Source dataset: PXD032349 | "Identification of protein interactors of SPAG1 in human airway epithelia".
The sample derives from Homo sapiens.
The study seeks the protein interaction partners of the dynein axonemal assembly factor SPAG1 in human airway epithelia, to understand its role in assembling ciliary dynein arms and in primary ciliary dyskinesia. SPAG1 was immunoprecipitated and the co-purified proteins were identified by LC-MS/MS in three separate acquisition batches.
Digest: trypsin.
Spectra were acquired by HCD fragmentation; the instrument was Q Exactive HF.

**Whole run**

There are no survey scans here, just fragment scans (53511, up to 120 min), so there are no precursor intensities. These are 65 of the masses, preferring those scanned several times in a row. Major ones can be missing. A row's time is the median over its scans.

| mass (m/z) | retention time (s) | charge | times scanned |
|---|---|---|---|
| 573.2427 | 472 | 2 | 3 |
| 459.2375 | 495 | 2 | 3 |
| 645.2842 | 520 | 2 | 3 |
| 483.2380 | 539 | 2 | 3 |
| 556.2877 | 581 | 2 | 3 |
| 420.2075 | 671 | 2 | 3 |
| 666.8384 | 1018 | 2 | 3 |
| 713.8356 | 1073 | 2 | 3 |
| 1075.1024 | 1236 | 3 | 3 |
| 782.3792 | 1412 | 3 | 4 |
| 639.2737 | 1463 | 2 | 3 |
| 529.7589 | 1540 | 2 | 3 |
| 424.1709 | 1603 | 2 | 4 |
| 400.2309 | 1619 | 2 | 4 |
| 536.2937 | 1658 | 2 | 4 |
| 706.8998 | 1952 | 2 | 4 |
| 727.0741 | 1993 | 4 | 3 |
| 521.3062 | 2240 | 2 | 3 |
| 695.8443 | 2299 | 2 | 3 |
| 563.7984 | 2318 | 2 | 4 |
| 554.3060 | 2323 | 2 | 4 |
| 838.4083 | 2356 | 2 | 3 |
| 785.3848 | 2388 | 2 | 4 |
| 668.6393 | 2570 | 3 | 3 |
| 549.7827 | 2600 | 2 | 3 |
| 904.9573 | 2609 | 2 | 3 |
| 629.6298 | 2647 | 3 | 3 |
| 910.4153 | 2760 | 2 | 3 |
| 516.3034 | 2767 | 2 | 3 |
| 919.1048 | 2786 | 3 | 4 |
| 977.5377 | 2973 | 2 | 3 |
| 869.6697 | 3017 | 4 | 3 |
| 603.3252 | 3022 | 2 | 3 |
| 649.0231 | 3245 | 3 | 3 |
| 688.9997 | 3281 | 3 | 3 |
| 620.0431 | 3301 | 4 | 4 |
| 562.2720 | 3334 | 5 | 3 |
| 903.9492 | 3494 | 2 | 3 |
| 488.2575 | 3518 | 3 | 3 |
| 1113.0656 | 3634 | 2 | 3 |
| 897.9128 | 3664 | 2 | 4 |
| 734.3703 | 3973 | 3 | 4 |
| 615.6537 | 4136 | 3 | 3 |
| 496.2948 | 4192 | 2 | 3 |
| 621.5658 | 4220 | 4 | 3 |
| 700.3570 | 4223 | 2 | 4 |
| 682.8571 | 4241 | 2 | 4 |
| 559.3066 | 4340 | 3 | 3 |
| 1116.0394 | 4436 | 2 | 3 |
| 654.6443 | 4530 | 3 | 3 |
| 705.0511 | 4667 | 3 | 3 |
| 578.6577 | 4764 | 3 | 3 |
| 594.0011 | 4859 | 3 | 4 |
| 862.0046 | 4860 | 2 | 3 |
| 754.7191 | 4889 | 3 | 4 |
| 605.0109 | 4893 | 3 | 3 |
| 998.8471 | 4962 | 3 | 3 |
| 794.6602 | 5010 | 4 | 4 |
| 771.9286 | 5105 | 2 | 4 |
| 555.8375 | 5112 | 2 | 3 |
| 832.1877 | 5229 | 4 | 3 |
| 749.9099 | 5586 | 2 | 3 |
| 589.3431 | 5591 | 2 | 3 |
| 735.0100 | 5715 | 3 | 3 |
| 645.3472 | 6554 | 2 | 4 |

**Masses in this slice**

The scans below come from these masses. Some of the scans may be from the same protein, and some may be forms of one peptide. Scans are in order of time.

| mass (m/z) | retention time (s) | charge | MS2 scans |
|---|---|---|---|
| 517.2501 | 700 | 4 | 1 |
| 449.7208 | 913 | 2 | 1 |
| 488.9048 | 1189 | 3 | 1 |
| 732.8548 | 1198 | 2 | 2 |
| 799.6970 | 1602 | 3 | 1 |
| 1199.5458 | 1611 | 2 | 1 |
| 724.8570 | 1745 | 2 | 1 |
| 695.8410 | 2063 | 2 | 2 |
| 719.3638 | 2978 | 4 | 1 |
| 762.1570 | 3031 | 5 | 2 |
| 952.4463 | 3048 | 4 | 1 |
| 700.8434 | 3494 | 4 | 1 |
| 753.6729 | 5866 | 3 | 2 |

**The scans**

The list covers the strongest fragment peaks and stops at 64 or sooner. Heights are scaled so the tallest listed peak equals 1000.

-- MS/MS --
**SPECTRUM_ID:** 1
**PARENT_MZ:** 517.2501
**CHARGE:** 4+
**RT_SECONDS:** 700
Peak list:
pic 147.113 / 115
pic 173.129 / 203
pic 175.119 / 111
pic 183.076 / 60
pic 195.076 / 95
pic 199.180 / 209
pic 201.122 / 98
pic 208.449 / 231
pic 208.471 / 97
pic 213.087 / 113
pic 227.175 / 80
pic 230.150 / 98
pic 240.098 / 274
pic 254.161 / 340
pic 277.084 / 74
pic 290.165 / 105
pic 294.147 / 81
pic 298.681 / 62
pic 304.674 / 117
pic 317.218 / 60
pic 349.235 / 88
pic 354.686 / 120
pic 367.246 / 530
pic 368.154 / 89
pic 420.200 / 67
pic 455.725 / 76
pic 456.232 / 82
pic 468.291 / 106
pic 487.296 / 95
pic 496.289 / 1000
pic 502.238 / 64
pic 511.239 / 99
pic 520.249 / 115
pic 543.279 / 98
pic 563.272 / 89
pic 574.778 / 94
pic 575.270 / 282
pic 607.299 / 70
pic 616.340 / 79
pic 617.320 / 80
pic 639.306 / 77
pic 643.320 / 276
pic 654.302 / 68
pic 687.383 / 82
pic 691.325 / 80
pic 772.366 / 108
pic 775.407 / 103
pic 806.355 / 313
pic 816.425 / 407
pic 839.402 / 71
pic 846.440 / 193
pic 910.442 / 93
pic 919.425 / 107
Peptide candidates:
#1 RPLEM[Oxidation]EQQQAYRPEM[Oxidation]K | 0.99
From: Heterogeneous nuclear ribonucleoprotein U-like protein 1 (HNRNPUL1, Q9BUJ2)
Marked peaks:
496.289: b4
367.246: b3
254.161: b2
575.270: y9-NH3++
643.320: b5
846.440: y7-CH4SO
520.249: y4
147.113: y1
175.119: b3-H2O++
772.366: b6
468.291: a4
775.407: y6-CH4SO
511.239: y8-NH3++
230.150: y2-CH4SO
574.778: y9-H2O++
910.442: y7
349.235: b3-H2O
456.232: y7++ M+1
294.147: y2
639.306: y10-NH3++
455.725: y7++
277.084: internal-EM[Oxidation]
839.402: y6
420.200: y6++
502.238: y4-H2O

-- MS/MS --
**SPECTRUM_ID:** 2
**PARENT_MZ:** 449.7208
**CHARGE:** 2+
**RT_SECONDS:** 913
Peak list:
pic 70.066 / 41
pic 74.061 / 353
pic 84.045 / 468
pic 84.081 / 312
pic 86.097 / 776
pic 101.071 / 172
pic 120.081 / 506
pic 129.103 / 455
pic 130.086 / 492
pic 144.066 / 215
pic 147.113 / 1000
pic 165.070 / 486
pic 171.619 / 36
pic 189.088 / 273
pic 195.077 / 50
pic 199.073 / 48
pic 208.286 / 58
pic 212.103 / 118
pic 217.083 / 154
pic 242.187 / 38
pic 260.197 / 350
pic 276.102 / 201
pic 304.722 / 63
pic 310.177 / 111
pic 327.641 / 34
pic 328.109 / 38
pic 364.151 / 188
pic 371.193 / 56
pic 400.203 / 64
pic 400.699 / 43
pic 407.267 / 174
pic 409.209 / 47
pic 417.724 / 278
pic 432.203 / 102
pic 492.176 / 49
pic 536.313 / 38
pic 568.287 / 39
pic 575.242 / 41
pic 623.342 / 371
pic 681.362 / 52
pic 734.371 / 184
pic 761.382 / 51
Peptide candidates:
#1 M[Oxidation]QSEFIK | 0.99
From: Protein kintoun (DNAAF2, Q9NVR5)
Marked peaks:
147.113: y1
86.097: Imm-L/I
120.081: Imm-F
130.086: y1-NH3
84.045: Imm-E-H2O
129.103: y1-H2O
623.342: y5
260.197: y2
84.081: Imm-K-NH3
417.724: precursor-CH4SO++
189.088: internal-SE-CO
276.102: b2
364.151: internal-SEF
734.371: y6-NH3
407.267: y3
101.071: Imm-Q
217.083: internal-SE
212.103: b2-CH4SO
492.176: b4
199.073: internal-SE-H2O
536.313: y4
242.187: y2-H2O

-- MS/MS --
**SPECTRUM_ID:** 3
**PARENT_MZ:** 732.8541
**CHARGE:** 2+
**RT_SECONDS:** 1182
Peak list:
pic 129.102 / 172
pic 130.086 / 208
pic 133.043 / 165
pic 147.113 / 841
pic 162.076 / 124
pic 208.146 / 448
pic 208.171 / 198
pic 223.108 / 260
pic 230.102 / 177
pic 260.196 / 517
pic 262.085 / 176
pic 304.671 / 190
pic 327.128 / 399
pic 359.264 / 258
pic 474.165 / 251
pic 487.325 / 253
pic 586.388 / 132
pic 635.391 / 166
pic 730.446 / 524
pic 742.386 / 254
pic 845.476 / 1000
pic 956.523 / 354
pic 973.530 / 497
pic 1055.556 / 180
Peptide candidates:
#1 ETNM[Oxidation]QDGSVQVIK | 0.99
From: Protein kintoun (DNAAF2, Q9NVR5)
Marked peaks:
845.476: y8
147.113: y1
730.446: y7
260.196: y2
973.530: y9
327.128: b3-H2O
359.264: y3
487.325: y4
474.165: b4-H2O
130.086: y1-NH3
262.085: internal-NM[Oxidation]
129.102: y1-H2O
586.388: y5

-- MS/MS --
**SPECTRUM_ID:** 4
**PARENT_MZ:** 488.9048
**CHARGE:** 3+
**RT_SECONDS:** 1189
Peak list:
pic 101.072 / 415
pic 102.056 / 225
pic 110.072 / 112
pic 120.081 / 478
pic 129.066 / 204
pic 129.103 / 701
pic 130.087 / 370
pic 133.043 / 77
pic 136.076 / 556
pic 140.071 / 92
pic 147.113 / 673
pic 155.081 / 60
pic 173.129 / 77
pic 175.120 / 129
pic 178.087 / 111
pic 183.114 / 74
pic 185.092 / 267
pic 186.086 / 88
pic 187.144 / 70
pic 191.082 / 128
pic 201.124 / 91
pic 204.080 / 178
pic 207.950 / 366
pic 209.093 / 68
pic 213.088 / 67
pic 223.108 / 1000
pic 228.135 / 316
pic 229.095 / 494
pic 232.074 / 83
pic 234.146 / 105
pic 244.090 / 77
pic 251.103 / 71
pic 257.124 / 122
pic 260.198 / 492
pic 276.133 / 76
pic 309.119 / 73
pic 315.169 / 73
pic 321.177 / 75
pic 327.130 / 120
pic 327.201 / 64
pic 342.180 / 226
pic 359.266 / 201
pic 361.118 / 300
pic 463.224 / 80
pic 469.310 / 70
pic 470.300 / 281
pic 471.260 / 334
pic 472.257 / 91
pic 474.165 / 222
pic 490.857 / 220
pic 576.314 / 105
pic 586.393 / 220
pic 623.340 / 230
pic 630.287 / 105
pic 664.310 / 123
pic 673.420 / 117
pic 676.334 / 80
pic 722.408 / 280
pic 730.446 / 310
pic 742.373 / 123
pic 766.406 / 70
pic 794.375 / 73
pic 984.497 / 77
Same neutral mass as scan 3, at another charge and at about the same time. The peaks in common include scan 3's y1, y2, y3, y5 and y7.
Peptide candidates:
#1 ETNM[Oxidation]QDGSVQVIK | 0.99
From: Protein kintoun (DNAAF2, Q9NVR5)
Marked peaks:
129.103: y1-H2O
147.113: y1
260.198: y2
101.072: Imm-Q
130.087: y1-NH3
730.446: y7
470.300: y4-NH3
102.056: a1
474.165: b4-H2O
586.393: y5
359.266: y3
327.130: b3-H2O
673.420: y6
315.169: internal-SVQ
213.088: b2-H2O
327.201: internal-VQV

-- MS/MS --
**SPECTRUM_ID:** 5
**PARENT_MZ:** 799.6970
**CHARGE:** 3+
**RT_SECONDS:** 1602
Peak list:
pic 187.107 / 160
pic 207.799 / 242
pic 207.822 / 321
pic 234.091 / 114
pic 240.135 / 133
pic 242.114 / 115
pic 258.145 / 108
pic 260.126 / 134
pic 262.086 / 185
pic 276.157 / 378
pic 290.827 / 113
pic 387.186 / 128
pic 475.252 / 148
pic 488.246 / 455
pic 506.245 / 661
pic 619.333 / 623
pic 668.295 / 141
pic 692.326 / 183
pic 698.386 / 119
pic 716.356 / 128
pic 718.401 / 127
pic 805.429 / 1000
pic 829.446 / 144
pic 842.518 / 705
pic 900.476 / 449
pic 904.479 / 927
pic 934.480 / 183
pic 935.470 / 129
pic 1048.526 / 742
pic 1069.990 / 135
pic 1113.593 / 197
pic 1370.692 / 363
Peptide candidates:
#1 SATC[Carbamidomethyl]SNEEKDNLNESVITEEK | 0.90
From: Protein kintoun (DNAAF2, Q9NVR5)
Marked peaks:
805.429: y7
1048.526: y9
506.245: y4
619.333: y5
276.157: y2
262.086: internal-TC[Carbamidomethyl]
934.480: y8
187.107: internal-SV
260.126: b3
387.186: y3-H2O
718.401: y6
242.114: b3-H2O
234.091: internal-TC[Carbamidomethyl]-CO
258.145: y2-H2O
Apparently also in the isolation window: KVGAENVAIVEPSER, charge 2, m/z 799.43; its peaks: y4 488.246, b7 698.386, y7 829.446, y10 1113.593, y13 1370.692

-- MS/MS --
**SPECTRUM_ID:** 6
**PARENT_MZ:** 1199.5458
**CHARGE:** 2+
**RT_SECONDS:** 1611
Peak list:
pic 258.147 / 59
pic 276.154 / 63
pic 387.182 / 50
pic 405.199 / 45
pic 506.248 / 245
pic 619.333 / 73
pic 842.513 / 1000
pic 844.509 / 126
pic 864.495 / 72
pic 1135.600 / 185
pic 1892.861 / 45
Peptide candidates:
#1 SATC[Carbamidomethyl]SNEEKDNLNESVITEEK isolated at M+1 | 0.60
From: Protein kintoun (DNAAF2, Q9NVR5), if the peptide is right
Marked peaks:
506.248: y4
619.333: y5
276.154: y2
258.147: y2-H2O
387.182: y3-H2O
405.199: y3

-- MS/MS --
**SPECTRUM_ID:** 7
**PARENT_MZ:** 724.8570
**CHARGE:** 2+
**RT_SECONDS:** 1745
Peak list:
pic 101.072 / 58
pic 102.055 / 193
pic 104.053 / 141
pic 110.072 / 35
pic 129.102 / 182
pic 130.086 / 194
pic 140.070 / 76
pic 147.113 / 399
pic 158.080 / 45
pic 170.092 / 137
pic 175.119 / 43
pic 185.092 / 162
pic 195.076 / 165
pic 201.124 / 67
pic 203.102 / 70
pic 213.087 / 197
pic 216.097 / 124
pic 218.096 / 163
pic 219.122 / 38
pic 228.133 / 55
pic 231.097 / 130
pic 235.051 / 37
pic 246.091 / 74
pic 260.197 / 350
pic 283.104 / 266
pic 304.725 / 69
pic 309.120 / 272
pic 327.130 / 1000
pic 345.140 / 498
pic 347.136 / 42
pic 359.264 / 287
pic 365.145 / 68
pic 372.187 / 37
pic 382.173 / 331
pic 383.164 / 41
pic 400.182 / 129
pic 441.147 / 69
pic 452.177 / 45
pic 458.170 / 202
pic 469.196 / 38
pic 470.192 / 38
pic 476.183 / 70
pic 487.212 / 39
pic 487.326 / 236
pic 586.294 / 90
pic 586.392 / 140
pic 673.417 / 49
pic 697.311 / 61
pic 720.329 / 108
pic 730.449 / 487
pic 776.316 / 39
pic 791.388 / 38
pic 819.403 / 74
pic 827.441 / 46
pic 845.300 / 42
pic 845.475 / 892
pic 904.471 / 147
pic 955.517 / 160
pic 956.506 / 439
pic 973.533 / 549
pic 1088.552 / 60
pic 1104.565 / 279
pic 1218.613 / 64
Against scan 4, this peptide measures about 15.99 Da lighter. Recurring here: that scan's y1, y2, y3, y5, y6 and y7.
Peptide candidates:
#1 ETNMQDGSVQVIK | 0.99
From: Protein kintoun (DNAAF2, Q9NVR5)
Marked peaks:
327.130: b3-H2O
845.475: y8
973.533: y9
345.140: b3
730.449: y7
956.506: y9-NH3
147.113: y1
260.197: y2
359.264: y3
1104.565: y10
487.326: y4
458.170: b4-H2O
213.087: b2-H2O
130.086: y1-NH3
102.055: a1
129.102: y1-H2O
218.096: internal-NM-CO
955.517: y9-H2O
104.053: Imm-M
586.392: y5
231.097: b2
216.097: internal-TN
246.091: internal-NM
476.183: b4
203.102: a2
1218.613: y11
101.072: Imm-Q
228.133: internal-VQ
673.417: y6
347.136: internal-TNM
845.300: b8-H2O
372.187: internal-GSVQ

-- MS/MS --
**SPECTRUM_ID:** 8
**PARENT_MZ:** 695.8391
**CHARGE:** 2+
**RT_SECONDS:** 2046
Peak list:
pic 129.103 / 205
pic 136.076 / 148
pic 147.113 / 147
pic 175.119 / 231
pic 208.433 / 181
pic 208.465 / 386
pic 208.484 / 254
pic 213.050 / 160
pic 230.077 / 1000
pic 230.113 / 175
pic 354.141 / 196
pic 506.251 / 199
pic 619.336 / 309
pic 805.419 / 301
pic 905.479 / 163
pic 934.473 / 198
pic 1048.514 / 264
Against scan 5, this peptide measures about 1006.41 Da lighter. The peaks in common include that scan's y4, y5, y7, y8 and y9.
Peptide candidates:
#1 DNLNESVITEEK | 0.99
From: Protein kintoun (DNAAF2, Q9NVR5)
Marked peaks:
230.077: b2
619.336: y5
805.419: y7
1048.514: y9
129.103: y1-H2O
506.251: y4
934.473: y8
213.050: b2-NH3
147.113: y1

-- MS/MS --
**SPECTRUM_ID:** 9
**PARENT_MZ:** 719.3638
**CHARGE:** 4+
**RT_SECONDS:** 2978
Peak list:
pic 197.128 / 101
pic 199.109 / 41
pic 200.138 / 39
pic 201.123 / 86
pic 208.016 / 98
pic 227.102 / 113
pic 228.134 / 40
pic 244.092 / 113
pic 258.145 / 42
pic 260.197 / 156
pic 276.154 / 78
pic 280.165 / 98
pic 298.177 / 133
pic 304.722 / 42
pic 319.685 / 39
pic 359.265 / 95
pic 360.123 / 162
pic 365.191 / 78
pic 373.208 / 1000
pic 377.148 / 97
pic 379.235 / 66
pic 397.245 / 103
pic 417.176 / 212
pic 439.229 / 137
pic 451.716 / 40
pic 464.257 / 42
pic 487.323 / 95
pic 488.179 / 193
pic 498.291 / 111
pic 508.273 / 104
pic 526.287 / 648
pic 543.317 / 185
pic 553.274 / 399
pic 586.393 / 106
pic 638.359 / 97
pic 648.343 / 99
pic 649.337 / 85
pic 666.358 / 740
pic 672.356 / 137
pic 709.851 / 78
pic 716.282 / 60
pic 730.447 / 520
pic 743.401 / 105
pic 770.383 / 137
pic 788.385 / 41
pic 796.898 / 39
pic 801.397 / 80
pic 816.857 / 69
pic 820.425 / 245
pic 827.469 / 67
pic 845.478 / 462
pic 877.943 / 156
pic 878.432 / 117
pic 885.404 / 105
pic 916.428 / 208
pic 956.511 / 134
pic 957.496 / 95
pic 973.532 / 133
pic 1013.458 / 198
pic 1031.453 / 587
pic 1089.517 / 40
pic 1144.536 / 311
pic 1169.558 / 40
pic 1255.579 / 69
Relative to scan 3, this peptide measures about 1409.73 Da heavier. Recurring here: scan 3's y2, y3, y4, y5, y7, y8 and y9.
Peptide candidates:
#1 TTVHNIPGFDSIKETNM[Oxidation]QDGSVQVIK | 0.99
From: Protein kintoun (DNAAF2, Q9NVR5)
Marked peaks:
373.208: b7-H2O++
666.358: b6
730.447: y7
845.478: y8
553.274: b5
820.425: b8
417.176: internal-PGFD
260.197: y2
877.943: b16++
439.229: b4
956.511: y9-NH3
973.532: y9
244.092: internal-QD
586.393: y5
648.343: b6-H2O
638.359: a6
359.265: y3
487.323: y4
201.123: internal-TV
649.337: b6-NH3
365.191: internal-HNI
827.469: y8-H2O
258.145: internal-KE
788.385: y14-NH3++
228.134: internal-NI
1169.558: b11
200.138: internal-NI-CO
796.898: y14++

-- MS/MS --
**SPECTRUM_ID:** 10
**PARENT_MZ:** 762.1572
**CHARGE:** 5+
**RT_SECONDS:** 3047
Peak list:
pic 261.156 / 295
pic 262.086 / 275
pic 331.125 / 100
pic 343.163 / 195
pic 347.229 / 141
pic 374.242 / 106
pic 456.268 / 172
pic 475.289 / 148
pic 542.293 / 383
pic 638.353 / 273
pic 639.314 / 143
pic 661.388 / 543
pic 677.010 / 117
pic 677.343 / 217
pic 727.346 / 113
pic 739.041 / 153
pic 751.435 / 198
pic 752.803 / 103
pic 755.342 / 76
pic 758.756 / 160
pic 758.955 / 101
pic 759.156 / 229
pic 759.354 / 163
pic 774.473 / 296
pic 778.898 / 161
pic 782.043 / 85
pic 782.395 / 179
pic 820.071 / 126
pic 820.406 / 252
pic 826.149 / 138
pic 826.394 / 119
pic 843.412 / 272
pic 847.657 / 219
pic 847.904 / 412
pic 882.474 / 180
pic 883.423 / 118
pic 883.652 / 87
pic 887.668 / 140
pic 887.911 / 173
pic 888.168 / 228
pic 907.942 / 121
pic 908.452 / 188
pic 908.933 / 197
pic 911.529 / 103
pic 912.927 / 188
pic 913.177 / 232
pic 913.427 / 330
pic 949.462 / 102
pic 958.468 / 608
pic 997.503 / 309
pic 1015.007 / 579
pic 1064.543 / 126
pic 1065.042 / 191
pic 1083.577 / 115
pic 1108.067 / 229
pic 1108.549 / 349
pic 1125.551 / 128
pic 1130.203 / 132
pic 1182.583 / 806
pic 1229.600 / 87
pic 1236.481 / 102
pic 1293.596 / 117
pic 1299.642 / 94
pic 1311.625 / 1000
Peptide candidates:
#1 SATC[Carbamidomethyl]SNEEKDNLNESVITEEKETDGDHLSSLLNK | 0.99
From: Protein kintoun (DNAAF2, Q9NVR5)
Marked peaks:
958.468: y17++
1015.007: y18++
661.388: y6
542.293: y10++
774.473: y7
261.156: y2
843.412: y15++
820.406: y22+++ M+1
759.156: precursor-NH3^5 M+2
1108.067: y20++
677.343: y18+++ M+1
343.163: internal-DNL
1065.042: y19++ M+1
456.268: y8++
759.354: precursor-NH3^5 M+3
778.898: y14++
758.756: precursor-NH3^5
739.041: y20+++
639.314: y17+++
820.071: y22+++
1064.543: y19++
907.942: y16++
677.010: y18+++
1083.577: y10
374.242: y3
911.529: y8
1236.481: b11
949.462: y17-H2O++
758.955: precursor-NH3^5 M+1
331.125: internal-SNE
1299.642: y12
1229.600: y22++

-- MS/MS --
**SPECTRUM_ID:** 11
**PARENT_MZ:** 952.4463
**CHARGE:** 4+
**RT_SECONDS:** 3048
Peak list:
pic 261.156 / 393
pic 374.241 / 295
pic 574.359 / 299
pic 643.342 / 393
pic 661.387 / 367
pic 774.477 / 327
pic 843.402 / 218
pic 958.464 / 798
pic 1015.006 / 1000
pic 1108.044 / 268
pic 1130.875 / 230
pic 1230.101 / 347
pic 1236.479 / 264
The same neutral mass as scan 10, in a different charge state and at about the same time. The peaks in common include that scan's b11, y2, y3, y6, y7, y17++ and y18++.
Peptide candidates:
#1 SATC[Carbamidomethyl]SNEEKDNLNESVITEEKETDGDHLSSLLNK | 0.90
From: Protein kintoun (DNAAF2, Q9NVR5)
Marked peaks:
1015.006: y18++
958.464: y17++
261.156: y2
661.387: y6
774.477: y7
574.359: y5
374.241: y3
1236.479: b11

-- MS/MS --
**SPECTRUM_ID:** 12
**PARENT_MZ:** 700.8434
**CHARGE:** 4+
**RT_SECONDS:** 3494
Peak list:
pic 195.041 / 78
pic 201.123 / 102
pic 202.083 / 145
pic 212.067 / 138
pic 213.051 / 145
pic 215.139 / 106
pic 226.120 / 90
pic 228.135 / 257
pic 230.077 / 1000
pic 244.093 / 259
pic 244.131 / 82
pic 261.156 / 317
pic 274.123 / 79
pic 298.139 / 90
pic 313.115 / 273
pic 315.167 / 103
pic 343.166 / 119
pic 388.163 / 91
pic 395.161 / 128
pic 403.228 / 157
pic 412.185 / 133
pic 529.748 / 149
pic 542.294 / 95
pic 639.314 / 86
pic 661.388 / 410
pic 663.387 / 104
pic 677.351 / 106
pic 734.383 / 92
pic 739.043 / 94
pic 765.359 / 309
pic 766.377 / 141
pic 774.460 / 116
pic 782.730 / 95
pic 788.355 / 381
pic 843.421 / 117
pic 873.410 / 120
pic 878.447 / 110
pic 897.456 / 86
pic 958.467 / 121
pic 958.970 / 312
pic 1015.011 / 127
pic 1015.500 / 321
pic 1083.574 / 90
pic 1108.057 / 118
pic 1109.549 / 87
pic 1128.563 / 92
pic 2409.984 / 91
Against scan 10, this peptide measures about 1006.41 Da lighter. The peaks in common include scan 10's y10, y10++, y15++, y17++, y17+++, y18++, y20++ and y20+++. Moved by the same mass: scan 10's b11 to 230.077 (b2 here).
Peptide candidates:
#1 DNLNESVITEEKETDGDHLSSLLNK | 0.90
From: Protein kintoun (DNAAF2, Q9NVR5)
Marked peaks:
230.077: b2
661.388: y6
261.156: y2
244.093: internal-NE
228.135: internal-NL
202.083: a2
213.051: b2-NH3
212.067: b2-H2O
1015.011: y18++
958.467: y17++
1108.057: y20++
843.421: y15++
215.139: internal-IT
315.167: a3
201.123: internal-LS
542.294: y10++
739.043: y20+++
1083.574: y10
639.314: y17+++
244.131: y2-NH3

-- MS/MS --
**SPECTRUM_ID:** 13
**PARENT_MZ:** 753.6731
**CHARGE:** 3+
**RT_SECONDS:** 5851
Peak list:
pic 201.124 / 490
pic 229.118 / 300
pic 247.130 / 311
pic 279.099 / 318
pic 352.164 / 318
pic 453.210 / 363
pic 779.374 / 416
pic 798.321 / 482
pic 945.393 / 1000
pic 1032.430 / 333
Peptide candidates:
#1 DHVTNC[Carbamidomethyl]AFSFQNSLLYDLD | 0.90
From: Protein kintoun (DNAAF2, Q9NVR5)
Marked peaks:
945.393: b8
201.124: internal-VT
798.321: b7
453.210: b4
1032.430: b9
279.099: internal-YD
352.164: b3
247.130: y2
229.118: y2-H2O

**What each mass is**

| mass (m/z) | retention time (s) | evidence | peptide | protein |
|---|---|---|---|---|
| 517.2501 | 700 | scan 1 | RPLEM[Oxidation]EQQQAYRPEM[Oxidation]K | HNRNPUL1 |
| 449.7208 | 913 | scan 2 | M[Oxidation]QSEFIK | DNAAF2 |
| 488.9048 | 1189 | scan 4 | ETNM[Oxidation]QDGSVQVIK | DNAAF2 |
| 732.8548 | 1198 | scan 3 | ETNM[Oxidation]QDGSVQVIK | DNAAF2 |
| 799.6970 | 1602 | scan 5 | SATC[Carbamidomethyl]SNEEKDNLNESVITEEK | DNAAF2 |
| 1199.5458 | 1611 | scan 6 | SATC[Carbamidomethyl]SNEEKDNLNESVITEEK isolated at M+1 (uncertain) | DNAAF2, if the peptide is right |
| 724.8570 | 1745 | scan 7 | ETNMQDGSVQVIK | DNAAF2 |
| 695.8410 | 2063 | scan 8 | DNLNESVITEEK | DNAAF2 |
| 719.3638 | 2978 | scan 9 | TTVHNIPGFDSIKETNM[Oxidation]QDGSVQVIK | DNAAF2 |
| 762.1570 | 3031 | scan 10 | SATC[Carbamidomethyl]SNEEKDNLNESVITEEKETDGDHLSSLLNK | DNAAF2 |
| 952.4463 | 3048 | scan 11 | SATC[Carbamidomethyl]SNEEKDNLNESVITEEKETDGDHLSSLLNK | DNAAF2 |
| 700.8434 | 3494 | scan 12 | DNLNESVITEEKETDGDHLSSLLNK | DNAAF2 |
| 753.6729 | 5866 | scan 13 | DHVTNC[Carbamidomethyl]AFSFQNSLLYDLD | DNAAF2 |

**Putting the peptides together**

- Scans 2, 3, 4, 5, 7, 8, 9, 10, 11, 12 and 13: 8 peptides of Protein kintoun (DNAAF2, Q9NVR5). These scans cover residues 750-756 and 759-837 of its 837 residues. Scan 6 may belong here too.